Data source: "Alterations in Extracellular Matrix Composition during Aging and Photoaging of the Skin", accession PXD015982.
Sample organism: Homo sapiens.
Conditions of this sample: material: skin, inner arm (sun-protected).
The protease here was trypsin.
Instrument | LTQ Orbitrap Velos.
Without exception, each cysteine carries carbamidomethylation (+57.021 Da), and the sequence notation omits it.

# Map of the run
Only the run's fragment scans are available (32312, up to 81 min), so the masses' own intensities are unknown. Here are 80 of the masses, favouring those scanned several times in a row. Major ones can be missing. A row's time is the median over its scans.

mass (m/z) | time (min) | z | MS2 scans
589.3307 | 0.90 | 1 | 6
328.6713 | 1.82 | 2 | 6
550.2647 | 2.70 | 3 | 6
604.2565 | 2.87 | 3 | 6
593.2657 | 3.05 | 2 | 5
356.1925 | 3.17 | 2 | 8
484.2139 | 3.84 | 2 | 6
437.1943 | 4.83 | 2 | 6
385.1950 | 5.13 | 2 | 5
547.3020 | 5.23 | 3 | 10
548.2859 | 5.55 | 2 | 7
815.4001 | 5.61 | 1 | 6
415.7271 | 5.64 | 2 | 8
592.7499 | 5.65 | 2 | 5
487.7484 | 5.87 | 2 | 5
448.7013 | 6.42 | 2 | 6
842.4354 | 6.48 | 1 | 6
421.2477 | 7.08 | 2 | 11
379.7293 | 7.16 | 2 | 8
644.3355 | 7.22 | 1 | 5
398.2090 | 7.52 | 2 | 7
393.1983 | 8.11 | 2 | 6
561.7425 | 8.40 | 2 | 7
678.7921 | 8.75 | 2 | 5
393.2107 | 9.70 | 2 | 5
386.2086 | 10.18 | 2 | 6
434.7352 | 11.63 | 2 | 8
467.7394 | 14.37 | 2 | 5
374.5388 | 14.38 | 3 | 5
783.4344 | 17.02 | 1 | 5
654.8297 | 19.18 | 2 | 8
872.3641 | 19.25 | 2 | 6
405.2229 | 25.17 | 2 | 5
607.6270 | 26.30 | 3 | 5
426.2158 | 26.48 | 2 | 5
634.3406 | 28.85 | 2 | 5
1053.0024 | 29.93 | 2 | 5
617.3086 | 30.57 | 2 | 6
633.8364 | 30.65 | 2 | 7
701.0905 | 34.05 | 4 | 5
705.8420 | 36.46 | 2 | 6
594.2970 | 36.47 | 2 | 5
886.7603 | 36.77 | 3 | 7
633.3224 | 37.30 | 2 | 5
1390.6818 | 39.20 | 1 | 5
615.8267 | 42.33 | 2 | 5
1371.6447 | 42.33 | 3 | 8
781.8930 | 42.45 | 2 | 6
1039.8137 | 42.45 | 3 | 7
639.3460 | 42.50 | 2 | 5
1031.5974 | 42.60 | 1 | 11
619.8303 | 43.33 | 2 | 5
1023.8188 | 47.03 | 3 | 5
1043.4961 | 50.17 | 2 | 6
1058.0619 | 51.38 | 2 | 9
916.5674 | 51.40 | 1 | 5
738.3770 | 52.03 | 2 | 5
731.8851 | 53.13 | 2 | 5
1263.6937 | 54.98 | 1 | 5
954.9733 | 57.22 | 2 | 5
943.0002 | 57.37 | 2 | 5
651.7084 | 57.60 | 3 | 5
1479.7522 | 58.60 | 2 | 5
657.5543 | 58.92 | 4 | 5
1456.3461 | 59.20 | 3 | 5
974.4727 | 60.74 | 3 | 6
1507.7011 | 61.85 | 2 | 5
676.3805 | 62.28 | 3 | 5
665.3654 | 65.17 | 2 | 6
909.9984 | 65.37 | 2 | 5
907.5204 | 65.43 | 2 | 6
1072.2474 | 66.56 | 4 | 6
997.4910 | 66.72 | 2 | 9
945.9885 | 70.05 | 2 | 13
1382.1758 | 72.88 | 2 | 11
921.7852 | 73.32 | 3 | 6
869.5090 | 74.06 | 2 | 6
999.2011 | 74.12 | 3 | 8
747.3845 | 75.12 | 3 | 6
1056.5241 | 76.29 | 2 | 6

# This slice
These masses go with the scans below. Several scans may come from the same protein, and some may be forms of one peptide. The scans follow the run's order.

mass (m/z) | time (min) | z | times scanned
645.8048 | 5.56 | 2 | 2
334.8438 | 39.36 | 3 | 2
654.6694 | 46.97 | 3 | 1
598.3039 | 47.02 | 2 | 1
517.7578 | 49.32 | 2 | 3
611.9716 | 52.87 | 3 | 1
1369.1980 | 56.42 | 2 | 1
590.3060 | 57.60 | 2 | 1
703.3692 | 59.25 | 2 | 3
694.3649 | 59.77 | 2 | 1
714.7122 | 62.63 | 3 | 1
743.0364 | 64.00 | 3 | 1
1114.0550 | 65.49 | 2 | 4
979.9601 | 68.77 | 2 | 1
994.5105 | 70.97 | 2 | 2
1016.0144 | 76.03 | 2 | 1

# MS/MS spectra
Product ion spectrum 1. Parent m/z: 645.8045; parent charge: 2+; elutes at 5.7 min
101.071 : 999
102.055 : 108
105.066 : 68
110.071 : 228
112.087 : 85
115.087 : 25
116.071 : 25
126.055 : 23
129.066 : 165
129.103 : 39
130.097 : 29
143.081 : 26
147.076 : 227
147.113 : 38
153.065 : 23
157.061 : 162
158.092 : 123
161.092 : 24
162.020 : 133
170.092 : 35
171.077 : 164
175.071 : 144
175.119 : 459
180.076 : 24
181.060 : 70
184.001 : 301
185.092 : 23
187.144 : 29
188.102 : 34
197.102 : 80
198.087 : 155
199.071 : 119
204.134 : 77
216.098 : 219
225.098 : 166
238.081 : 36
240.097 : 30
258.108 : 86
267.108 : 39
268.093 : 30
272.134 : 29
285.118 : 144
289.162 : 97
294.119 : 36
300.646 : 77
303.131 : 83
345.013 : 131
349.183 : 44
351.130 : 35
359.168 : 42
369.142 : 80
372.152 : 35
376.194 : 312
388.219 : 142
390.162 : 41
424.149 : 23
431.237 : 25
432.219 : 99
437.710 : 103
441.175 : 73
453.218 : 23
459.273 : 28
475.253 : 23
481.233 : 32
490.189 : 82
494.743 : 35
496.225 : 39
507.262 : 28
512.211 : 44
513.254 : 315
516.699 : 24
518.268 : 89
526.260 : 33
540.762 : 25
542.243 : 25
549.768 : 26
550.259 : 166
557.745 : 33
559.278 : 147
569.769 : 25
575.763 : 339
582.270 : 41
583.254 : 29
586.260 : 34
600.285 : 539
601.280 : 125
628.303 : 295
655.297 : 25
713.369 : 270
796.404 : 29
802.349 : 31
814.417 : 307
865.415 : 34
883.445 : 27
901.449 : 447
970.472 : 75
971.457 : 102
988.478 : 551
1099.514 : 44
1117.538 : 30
Best hit: SSQSSTLSHSNR
Probability: 0.99
From: Plakophilin-1 (PKP1, Q13835)
Matched peaks:
101.071 Imm-Q
110.071 Imm-H
112.087 Imm-R-NH3
147.076 a2
157.061 b2-H2O
158.092 y1-NH3
175.071 b2
175.119 y1
188.102 internal-SQ-CO
197.102 internal-SH-CO
198.087 internal-SQ-H2O
216.098 internal-SQ
225.098 internal-SH
272.134 y2-NH3
285.118 b3-H2O
289.162 y2
303.131 b3
359.168 y3-NH3
372.152 b4-H2O
376.194 y3
390.162 b4
494.743 y9²⁺
496.225 y4-NH3
513.254 y4
549.768 y10-H2O²⁺
550.259 y10-NH3²⁺
582.270 y5-H2O
583.254 y5-NH3
600.285 y5
713.369 y6
796.404 y7-H2O
814.417 y7
883.445 y8-H2O
901.449 y8
970.472 y9-H2O
971.457 y9-NH3
988.478 y9
1099.514 y10-NH3

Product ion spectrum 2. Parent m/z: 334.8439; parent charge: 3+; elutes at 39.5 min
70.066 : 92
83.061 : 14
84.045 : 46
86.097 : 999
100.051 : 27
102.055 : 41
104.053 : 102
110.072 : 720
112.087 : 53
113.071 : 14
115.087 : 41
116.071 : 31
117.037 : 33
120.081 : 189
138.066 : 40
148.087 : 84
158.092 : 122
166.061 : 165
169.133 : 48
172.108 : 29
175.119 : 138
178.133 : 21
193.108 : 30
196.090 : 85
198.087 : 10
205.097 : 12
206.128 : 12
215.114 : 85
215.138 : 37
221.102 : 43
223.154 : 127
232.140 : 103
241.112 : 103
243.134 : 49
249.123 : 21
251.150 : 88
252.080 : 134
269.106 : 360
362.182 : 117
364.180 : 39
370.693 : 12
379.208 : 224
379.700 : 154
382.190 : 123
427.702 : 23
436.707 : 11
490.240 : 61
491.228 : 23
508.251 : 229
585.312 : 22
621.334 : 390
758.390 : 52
Best hit: LMHLEFGR
Probability: 0.99
From: Collagen alpha-3(VI) chain (COL6A3, P12111)
Matched peaks:
84.045 Imm-E-H2O
86.097 Imm-L/I
102.055 Imm-E
104.053 Imm-M
110.072 Imm-H
112.087 Imm-R-NH3
120.081 Imm-F
158.092 y1-NH3
175.119 y1
205.097 internal-FG
215.114 y2-NH3
215.138 internal-LE-CO
223.154 internal-HL-CO
232.140 y2
241.112 internal-MH-CO
243.134 internal-LE
251.150 internal-HL
269.106 internal-MH
362.182 y3-NH3
364.180 b3-H2O
370.693 y6-H2O²⁺
379.208 y3
379.700 y6²⁺
382.190 b3
436.707 y7-NH3²⁺
490.240 y4-H2O
491.228 y4-NH3
508.251 y4
621.334 y5
758.390 y6

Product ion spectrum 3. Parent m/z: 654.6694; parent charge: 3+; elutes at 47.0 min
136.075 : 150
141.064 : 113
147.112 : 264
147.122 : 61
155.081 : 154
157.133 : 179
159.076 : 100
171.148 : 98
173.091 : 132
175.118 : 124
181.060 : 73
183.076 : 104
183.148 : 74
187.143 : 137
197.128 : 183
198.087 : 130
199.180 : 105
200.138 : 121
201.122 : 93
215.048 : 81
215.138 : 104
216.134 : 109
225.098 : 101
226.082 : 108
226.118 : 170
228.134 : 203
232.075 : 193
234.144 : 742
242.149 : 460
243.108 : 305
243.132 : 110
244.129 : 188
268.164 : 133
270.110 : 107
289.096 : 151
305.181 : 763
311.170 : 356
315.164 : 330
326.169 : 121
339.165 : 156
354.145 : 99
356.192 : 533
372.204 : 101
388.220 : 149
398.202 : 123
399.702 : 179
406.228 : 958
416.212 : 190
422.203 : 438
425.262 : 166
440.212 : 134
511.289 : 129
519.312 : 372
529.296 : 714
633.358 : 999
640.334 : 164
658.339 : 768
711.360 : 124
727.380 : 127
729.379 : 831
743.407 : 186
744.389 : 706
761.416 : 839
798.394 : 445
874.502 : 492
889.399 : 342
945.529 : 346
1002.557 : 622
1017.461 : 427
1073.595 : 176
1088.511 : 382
Best hit: KDATLEACAGALQNLTASK
Probability: 0.99
From: Plakophilin-1 (PKP1, Q13835)
Matched peaks:
141.064 internal-AS-H2O
147.112 y1
155.081 internal-AT-H2O
159.076 internal-AS
173.091 internal-AT
187.143 internal-TL-CO
197.128 internal-TL-H2O
200.138 internal-NL-CO
215.138 internal-TL
216.134 a2
226.118 b2-H2O
228.134 internal-NL
232.075 internal-AC
234.144 y2
242.149 internal-LQ
243.108 internal-QN
243.132 internal-LE
244.129 b2
289.096 internal-CAG
305.181 y3
315.164 b3
356.192 b7-H2O²⁺
372.204 y7-H2O²⁺
388.220 y4-H2O
398.202 b4-H2O
406.228 y4
416.212 b4
511.289 b5-H2O
519.312 y5
529.296 b5
633.358 y6
640.334 b6-H2O
658.339 b6
711.360 b7-H2O
729.379 b7
743.407 y7-H2O
744.389 y7-NH3
761.416 y7
874.502 y8
889.399 b8
945.529 y9
1002.557 y10
1017.461 b10
1073.595 y11
1088.511 b11

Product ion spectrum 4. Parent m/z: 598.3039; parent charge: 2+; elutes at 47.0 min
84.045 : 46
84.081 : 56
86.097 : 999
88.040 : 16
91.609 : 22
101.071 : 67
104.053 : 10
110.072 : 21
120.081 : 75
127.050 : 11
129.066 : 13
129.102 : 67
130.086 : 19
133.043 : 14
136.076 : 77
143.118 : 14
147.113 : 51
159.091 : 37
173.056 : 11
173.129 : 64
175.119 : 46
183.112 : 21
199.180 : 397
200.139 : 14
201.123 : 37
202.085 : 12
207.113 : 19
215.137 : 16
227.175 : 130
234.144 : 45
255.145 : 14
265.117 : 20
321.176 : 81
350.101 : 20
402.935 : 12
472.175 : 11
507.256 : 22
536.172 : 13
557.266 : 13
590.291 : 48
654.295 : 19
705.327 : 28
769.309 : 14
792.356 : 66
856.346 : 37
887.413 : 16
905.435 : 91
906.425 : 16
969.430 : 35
Best hit: LLLSDM(ox)WSSK
Probability: 0.99
From: Plakophilin-1 (PKP1, Q13835)
Matched peaks:
84.081 Imm-K-NH3
86.097 Imm-L/I
88.040 Imm-D
104.053 Imm-M
129.102 y1-H2O
130.086 y1-NH3
147.113 y1
159.091 Imm-W
173.129 internal-LS-CO
183.112 internal-LS-H2O
199.180 a2
201.123 internal-LS
227.175 b2
234.144 y2
321.176 y3
350.101 internal-SDM(ox)
507.256 y4
590.291 y5-CH4SO
654.295 y5
769.309 y6
792.356 y7-CH4SO
856.346 y7
905.435 y8-CH4SO
969.430 y8

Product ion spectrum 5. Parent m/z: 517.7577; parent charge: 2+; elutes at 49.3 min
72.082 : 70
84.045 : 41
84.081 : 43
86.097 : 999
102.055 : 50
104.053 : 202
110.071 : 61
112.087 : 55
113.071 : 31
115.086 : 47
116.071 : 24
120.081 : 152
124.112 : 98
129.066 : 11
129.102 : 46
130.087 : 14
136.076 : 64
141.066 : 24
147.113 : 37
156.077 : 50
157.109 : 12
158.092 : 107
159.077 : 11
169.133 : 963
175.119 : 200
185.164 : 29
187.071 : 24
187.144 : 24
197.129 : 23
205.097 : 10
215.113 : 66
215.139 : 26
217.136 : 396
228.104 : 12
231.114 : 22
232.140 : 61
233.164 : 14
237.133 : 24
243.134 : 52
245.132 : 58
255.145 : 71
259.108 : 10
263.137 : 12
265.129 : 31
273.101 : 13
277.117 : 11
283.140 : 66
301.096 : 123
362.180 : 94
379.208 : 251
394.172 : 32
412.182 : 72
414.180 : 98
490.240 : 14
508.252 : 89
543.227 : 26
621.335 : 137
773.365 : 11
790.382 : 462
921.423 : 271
Best hit: no peptide assigned

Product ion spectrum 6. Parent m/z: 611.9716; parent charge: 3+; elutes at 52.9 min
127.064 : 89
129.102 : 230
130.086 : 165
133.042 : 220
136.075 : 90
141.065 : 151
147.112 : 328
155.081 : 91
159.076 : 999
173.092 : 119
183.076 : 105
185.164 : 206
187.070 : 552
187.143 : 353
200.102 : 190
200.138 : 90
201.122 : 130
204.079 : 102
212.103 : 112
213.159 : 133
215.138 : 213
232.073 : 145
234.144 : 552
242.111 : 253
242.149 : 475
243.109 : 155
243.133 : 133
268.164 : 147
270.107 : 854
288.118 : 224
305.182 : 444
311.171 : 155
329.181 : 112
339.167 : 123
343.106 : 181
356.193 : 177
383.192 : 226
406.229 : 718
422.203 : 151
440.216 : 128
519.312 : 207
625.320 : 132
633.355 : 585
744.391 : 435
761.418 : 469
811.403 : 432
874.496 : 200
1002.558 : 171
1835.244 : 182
Against scan 3, this peptide measures about 128.09 Da lighter. Recurring here: that scan's y2, y3, y4, y5, y6, y7, y8 and y10. Shifted by that mass: that scan's b3 to 187.070 (b2 here), b4 to 288.118 (b3 here).
Best hit: DATLEACAGALQNLTASK
Probability: 0.99
From: Plakophilin-1 (PKP1, Q13835)
Matched peaks:
129.102 y1-H2O
130.086 y1-NH3
133.042 Imm-C(cam)
147.112 y1
155.081 internal-AT-H2O
159.076 a2
173.092 internal-AT
187.070 b2
187.143 internal-TL-CO
200.102 internal-AGA
204.079 internal-AC-CO
215.138 internal-TL
232.073 internal-AC
234.144 y2
242.149 internal-LQ
243.109 internal-QN
243.133 internal-LE
270.107 b3-H2O
288.118 b3
305.182 y3
311.171 internal-NLT-H2O
329.181 internal-NLT
356.193 internal-LQN
383.192 b4-H2O
406.229 y4
519.312 y5
633.355 y6
744.391 y7-NH3
761.418 y7
874.496 y8
1002.558 y10

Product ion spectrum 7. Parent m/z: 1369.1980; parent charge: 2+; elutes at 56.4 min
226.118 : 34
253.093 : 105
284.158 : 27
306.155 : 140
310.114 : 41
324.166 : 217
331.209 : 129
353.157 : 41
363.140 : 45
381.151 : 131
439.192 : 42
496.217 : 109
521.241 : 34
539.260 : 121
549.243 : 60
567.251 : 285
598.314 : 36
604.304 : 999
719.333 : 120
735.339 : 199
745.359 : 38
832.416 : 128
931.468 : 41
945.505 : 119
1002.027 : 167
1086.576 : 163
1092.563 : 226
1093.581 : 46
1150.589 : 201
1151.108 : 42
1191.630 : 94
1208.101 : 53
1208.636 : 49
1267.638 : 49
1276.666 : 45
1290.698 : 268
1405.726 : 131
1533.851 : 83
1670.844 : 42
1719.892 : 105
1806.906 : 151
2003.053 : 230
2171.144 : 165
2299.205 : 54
Best hit: SVHN(deam)GAPAPVSGEKDVVFLLDGSEGVR
Probability: 0.99
From: Collagen alpha-3(VI) chain (COL6A3, P12111)
Matched peaks:
226.118 internal-GAP
253.093 internal-HN(deam)
284.158 internal-PVS
306.155 b3-H2O
310.114 internal-HN(deam)G
324.166 b3
331.209 y3
381.151 internal-HN(deam)GA
439.192 b4
496.217 b5
539.260 a6
549.243 b6-H2O
567.251 b6
604.304 y6
719.333 y7
735.339 b8
832.416 y8
931.468 b10
945.505 y9
1002.027 y19²⁺
1092.563 y10
1191.630 y11
1267.638 y25-NH3²⁺
1290.698 y12
1405.726 y13
1533.851 y14
1719.892 y16
1806.906 y17
2003.053 y19
2171.144 y21
2299.205 y23

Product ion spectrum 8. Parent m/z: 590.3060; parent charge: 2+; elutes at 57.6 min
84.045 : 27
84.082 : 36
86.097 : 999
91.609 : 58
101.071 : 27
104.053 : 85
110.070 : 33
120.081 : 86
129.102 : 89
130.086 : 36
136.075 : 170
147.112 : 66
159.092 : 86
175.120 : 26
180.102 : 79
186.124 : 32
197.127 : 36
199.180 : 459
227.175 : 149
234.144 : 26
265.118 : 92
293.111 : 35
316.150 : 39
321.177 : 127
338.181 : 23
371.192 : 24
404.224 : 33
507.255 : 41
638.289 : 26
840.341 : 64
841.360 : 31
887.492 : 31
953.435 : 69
Against scan 4, this peptide measures about 16.00 Da lighter. Recurring here: that scan's b2, y1, y2, y3 and y4. Moved by the same mass: scan 4's y5 to 638.289, y8 to 953.435.
Best hit: LLLSDMWSSK
Probability: 0.99
From: Plakophilin-1 (PKP1, Q13835)
Matched peaks:
84.082 Imm-K-NH3
86.097 Imm-L/I
104.053 Imm-M
129.102 y1-H2O
130.086 y1-NH3
147.112 y1
159.092 Imm-W
199.180 a2
227.175 b2
234.144 y2
316.150 internal-LSD
321.177 y3
507.255 y4
638.289 y5
953.435 y8

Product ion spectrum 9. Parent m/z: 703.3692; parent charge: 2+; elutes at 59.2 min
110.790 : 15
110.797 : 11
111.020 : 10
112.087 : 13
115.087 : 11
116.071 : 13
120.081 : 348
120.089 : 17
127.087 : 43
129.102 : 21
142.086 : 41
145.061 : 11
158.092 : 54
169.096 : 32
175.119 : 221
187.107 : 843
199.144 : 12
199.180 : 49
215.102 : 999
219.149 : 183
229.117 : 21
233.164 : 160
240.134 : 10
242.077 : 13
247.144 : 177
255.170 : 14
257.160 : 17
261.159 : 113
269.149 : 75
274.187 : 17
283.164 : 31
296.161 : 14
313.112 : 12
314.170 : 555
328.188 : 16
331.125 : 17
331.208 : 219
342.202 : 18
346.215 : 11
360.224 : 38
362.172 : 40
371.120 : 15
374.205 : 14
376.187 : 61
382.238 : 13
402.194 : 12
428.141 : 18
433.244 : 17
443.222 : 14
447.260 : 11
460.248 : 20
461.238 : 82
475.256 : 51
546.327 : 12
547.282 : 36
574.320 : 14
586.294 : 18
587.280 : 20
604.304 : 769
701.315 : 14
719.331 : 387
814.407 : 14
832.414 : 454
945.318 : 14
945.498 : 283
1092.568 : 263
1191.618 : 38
Relative to scan 7, the neutral mass is about 1331.66 Da lighter. Recurring here: scan 7's y3, y6, y7, y8, y9 and y10.
Best hit: DVVFLLDGSEGVR
Probability: 0.99
From: Collagen alpha-3(VI) chain (COL6A3, P12111)
Matched peaks:
112.087 Imm-R-NH3
120.081 Imm-F
145.061 internal-GS
158.092 y1-NH3
175.119 y1
187.107 a2
199.144 internal-VV
215.102 b2
219.149 internal-VF-CO
229.117 internal-LD
233.164 internal-FL-CO
247.144 internal-VF
257.160 y2-NH3
261.159 internal-FL
274.187 y2
296.161 b3-H2O
314.170 b3
331.125 internal-GSEG
331.208 y3
342.202 internal-LLD
346.215 internal-VVF
433.244 a4
460.248 y4
461.238 b4
546.327 a5
547.282 y5
574.320 b5
586.294 y6-H2O
587.280 y6-NH3
604.304 y6
701.315 y7-H2O
719.331 y7
814.407 y8-H2O
832.414 y8
945.498 y9
1092.568 y10

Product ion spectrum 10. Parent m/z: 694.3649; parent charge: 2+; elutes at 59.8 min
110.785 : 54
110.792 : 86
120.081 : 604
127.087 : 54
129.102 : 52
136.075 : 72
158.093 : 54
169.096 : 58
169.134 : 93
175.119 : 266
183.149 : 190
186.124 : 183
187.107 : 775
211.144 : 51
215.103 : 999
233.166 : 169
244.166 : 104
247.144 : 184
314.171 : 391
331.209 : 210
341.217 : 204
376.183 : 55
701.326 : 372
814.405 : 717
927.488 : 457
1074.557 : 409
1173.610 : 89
Against scan 9, the neutral mass is about 18.01 Da lighter. Shared peaks include scan 9's b2, b3, y1 and y3. Shifted by that mass: that scan's y7 to 701.326, y8 to 814.405, y9 to 927.488, y10 to 1074.557.
Best hit: DVVFLLD(-h2o)GSEGVR
Probability: 0.55
Close rivals: DVVFLLDGS(-h2o)EGVR, probability 0.20; DVVFLLDGSE(-h2o)GVR, probability 0.15
Too few site-determining ions to place the modification firmly.
From: Collagen alpha-3(VI) chain (COL6A3, P12111)
Matched peaks (first sequence):
120.081 Imm-F
158.093 y1-NH3
175.119 y1
187.107 a2
215.103 b2
247.144 internal-VF
314.171 b3
331.209 y3
701.326 y7
814.405 y8
927.488 y9
1074.557 y10

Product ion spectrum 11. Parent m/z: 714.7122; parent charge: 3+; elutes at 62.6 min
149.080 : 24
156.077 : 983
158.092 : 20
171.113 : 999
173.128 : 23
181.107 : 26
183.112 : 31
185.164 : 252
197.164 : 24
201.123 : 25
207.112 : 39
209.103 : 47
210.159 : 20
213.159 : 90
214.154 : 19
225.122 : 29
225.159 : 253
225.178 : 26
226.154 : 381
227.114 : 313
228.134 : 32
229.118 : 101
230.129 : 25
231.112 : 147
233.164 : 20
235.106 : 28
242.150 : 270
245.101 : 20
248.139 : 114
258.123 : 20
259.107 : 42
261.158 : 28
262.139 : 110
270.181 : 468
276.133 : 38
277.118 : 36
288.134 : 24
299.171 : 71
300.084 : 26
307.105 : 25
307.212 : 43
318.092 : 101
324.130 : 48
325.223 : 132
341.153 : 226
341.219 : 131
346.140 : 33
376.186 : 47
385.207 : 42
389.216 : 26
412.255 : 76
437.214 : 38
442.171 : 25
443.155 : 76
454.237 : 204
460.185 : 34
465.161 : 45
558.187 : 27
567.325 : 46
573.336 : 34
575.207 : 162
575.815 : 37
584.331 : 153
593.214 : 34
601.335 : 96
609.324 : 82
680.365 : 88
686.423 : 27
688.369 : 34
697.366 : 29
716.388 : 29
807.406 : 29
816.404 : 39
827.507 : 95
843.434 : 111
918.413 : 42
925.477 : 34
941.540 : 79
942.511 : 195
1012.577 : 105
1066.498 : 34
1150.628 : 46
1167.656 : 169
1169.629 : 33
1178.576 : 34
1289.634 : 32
Best hit: VAVIQFSDDPKVEFLLNAH
Probability: 0.99
From: Collagen alpha-3(VI) chain (COL6A3, P12111)
Matched peaks:
156.077 y1
171.113 b2
185.164 internal-VI-CO
201.123 internal-VE-CO
207.112 internal-FS-CO
209.103 y2-H2O
213.159 internal-VI
214.154 internal-IQ-CO
226.154 internal-PK
227.114 y2
228.134 internal-LN
229.118 internal-VE
233.164 internal-FL-CO
235.106 internal-FS
242.150 internal-IQ
248.139 internal-QF-CO
259.107 internal-EF-H2O
261.158 internal-FL
270.181 b3
276.133 internal-QF
277.118 internal-EF
299.171 internal-LNA
300.084 internal-SDD-H2O
318.092 internal-SDD
324.130 y3-NH3
325.223 internal-PKV
341.153 y3
341.219 internal-VIQ
376.186 internal-VEF
389.216 internal-IQF
412.255 internal-AVIQ
437.214 y4-NH3
454.237 y4
465.161 internal-FSDD
567.325 y5
575.815 y10-NH3²⁺
584.331 y10²⁺
601.335 internal-PKVEF
697.366 y6-NH3
807.406 y14-H2O²⁺
816.404 y14²⁺
843.434 y7
925.477 y8-NH3
942.511 y8
1150.628 y10-NH3
1167.656 y10

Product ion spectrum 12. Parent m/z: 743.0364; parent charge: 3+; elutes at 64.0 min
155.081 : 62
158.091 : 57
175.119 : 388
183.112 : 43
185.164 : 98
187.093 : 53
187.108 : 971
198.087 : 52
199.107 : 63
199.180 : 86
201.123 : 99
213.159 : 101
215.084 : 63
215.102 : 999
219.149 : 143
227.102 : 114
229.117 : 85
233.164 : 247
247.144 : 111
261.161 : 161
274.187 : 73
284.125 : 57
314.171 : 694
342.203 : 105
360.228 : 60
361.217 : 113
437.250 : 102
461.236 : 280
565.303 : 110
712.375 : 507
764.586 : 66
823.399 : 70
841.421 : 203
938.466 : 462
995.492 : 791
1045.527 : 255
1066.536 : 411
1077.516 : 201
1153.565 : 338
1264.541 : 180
Best hit: DVVFLIDGSQSAGPEFQYVR
Probability: 0.99
From: Collagen alpha-3(VI) chain (COL6A3, P12111)
Matched peaks:
155.081 internal-GP
158.091 y1-NH3
175.119 y1
187.108 a2
199.107 internal-PE-CO
201.123 internal-ID-CO
215.102 b2
219.149 internal-VF-CO
227.102 internal-PE
229.117 internal-ID
233.164 internal-FL-CO
247.144 internal-VF
261.161 internal-FL
274.187 y2
284.125 internal-GPE
314.171 b3
342.203 internal-LID
360.228 internal-VFL
437.250 y3
461.236 b4
565.303 y4
712.375 y5
823.399 y6-H2O
841.421 y6
938.466 y7
995.492 y8
1066.536 y9
1153.565 y10

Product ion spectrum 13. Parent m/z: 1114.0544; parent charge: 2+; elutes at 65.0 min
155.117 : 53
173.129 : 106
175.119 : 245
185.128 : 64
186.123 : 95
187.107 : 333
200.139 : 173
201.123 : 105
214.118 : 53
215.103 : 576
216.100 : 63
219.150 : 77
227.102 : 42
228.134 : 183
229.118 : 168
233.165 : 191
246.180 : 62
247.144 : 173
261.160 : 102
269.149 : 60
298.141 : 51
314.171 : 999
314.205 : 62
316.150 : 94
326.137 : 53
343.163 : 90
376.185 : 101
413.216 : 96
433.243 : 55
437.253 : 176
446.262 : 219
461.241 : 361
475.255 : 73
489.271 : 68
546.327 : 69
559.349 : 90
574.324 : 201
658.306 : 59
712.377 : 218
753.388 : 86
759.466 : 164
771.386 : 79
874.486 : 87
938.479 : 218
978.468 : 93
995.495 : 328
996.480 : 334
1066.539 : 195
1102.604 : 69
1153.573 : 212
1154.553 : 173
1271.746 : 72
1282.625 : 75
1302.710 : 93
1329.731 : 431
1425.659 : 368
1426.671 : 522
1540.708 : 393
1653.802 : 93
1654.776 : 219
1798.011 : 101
Same neutral mass as scan 12, in a different charge state. Recurring here: scan 12's b4, y1, y3, y5, y7, y8, y9 and y10.
Best hit: DVVFLIDGSQSAGPEFQYVR
Probability: 0.99
From: Collagen alpha-3(VI) chain (COL6A3, P12111)
Matched peaks:
175.119 y1
187.107 a2
201.123 internal-ID-CO
215.103 b2
216.100 internal-SQ
219.150 internal-VF-CO
227.102 internal-PE
229.118 internal-ID
233.165 internal-FL-CO
247.144 internal-VF
261.160 internal-FL
314.171 b3
433.243 a4
437.253 y3
461.241 b4
489.271 internal-FLID
546.327 a5
574.324 b5
712.377 y5
938.479 y7
978.468 y8-NH3
995.495 y8
1066.539 y9
1153.573 y10
1425.659 y13
1426.671 y13 M+1
1540.708 y14
1653.802 y15

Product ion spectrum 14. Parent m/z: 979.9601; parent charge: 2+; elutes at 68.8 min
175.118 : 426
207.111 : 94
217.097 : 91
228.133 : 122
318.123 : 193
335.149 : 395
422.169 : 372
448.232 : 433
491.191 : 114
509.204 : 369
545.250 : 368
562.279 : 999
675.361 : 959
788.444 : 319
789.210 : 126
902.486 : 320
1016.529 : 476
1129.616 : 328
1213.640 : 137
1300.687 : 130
Best hit: (pyro)-QYFSSSM(ox)LNNIINLCR
Probability: 0.99
From: Plakophilin-1 (PKP1, Q13835)
Matched peaks:
175.118 y1
228.133 internal-LN
318.123 y2-NH3
335.149 y2
422.169 b3
448.232 y3
491.191 b4-H2O
509.204 b4
545.250 y4-NH3
562.279 y4
675.361 y5
788.444 y6
902.486 y7
1016.529 y8
1129.616 y9

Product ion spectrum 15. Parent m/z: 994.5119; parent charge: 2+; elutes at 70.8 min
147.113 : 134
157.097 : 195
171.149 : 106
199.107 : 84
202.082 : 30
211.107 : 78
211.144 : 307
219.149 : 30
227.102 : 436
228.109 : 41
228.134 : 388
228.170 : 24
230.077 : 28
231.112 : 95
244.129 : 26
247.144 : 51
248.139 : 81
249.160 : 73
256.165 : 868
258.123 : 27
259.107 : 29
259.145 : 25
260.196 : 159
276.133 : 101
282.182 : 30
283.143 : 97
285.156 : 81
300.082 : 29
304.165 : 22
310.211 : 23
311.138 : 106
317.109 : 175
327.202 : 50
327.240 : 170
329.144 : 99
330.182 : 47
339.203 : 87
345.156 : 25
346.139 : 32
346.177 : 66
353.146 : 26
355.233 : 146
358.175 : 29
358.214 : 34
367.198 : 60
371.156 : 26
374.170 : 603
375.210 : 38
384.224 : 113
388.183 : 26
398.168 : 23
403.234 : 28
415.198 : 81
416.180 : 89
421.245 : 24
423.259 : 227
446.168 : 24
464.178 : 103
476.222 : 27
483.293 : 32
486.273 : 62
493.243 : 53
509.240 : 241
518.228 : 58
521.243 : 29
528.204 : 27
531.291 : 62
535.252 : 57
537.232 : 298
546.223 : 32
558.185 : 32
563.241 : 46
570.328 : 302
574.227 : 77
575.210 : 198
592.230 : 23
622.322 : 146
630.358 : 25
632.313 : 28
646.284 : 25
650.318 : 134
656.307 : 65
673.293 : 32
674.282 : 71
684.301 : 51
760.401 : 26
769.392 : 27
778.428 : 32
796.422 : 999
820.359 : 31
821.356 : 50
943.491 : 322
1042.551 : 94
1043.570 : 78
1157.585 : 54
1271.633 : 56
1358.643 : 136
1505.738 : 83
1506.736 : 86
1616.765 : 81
Best hit: VGVVQFSNDVFPEFYLK
Probability: 0.99
From: Collagen alpha-3(VI) chain (COL6A3, P12111)
Matched peaks:
147.113 y1
157.097 b2
228.170 a3
256.165 b3
260.196 y2
317.109 internal-SND
327.202 internal-VVQ
327.240 a4
329.144 internal-NDV
355.233 b4
374.170 internal-FPE
384.224 internal-GVVQ
416.180 internal-SNDV
423.259 y3
464.178 internal-FSND
483.293 b5
537.232 internal-PEFY
570.328 y4
630.358 b6
650.318 internal-PEFYL
796.422 y6
943.491 y7
1042.551 y8
1157.585 y9
1271.633 y10
1505.738 y12
1506.736 y12 M+1
1616.765 y13-NH3

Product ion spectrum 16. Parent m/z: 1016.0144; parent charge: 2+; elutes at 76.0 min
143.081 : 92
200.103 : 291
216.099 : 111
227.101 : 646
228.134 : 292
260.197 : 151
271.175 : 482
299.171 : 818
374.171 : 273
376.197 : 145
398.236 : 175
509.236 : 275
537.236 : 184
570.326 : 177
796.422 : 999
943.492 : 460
Relative to scan 15, this peptide measures about 43.01 Da heavier. Shared peaks include that scan's y2, y4, y6 and y7. Shifted by that mass: scan 15's b2 to 200.103, b3 to 299.171, b4 to 398.236.
Best hit: (carb)-VGVVQFSNDVFPEFYLK
Probability: 0.90
From: Collagen alpha-3(VI) chain (COL6A3, P12111)
Matched peaks:
143.081 b1
200.103 b2
227.101 internal-PE
228.134 internal-VQ
260.197 y2
271.175 a3
299.171 b3
374.171 internal-FPE
398.236 b4
537.236 internal-PEFY
570.326 y4
796.422 y6
943.492 y7

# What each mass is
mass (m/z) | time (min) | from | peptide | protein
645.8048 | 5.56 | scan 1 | SSQSSTLSHSNR | PKP1
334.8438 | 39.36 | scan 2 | LMHLEFGR | COL6A3
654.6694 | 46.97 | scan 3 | KDATLEACAGALQNLTASK | PKP1
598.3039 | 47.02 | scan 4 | LLLSDM(ox)WSSK | PKP1
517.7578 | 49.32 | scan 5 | unknown | -
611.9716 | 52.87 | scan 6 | DATLEACAGALQNLTASK | PKP1
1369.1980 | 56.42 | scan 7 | SVHN(deam)GAPAPVSGEKDVVFLLDGSEGVR | COL6A3
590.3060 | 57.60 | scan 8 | LLLSDMWSSK | PKP1
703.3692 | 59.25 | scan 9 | DVVFLLDGSEGVR | COL6A3
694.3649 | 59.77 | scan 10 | DVVFLLD(-h2o)GSEGVR (site uncertain) | COL6A3
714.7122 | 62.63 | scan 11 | VAVIQFSDDPKVEFLLNAH | COL6A3
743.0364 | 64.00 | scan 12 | DVVFLIDGSQSAGPEFQYVR | COL6A3
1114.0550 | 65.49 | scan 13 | DVVFLIDGSQSAGPEFQYVR | COL6A3
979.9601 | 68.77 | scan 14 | (pyro)-QYFSSSM(ox)LNNIINLCR | PKP1
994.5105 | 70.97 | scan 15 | VGVVQFSNDVFPEFYLK | COL6A3
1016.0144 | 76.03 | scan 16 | (carb)-VGVVQFSNDVFPEFYLK | COL6A3

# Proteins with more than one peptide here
- Scans 1, 3, 4, 6, 8 and 14: 5 peptides of Plakophilin-1 (PKP1, Q13835). These scans cover residues 56-67, 561-579, 678-693 and 706-715 of its 747 residues.
- Scans 2, 7, 9, 10, 11, 12, 13, 15 and 16: 6 peptides of Collagen alpha-3(VI) chain (COL6A3, P12111). These scans cover residues 1015-1041, 1233-1252, 1271-1289, 1475-1491 and 1991-1998 of its 3177 residues.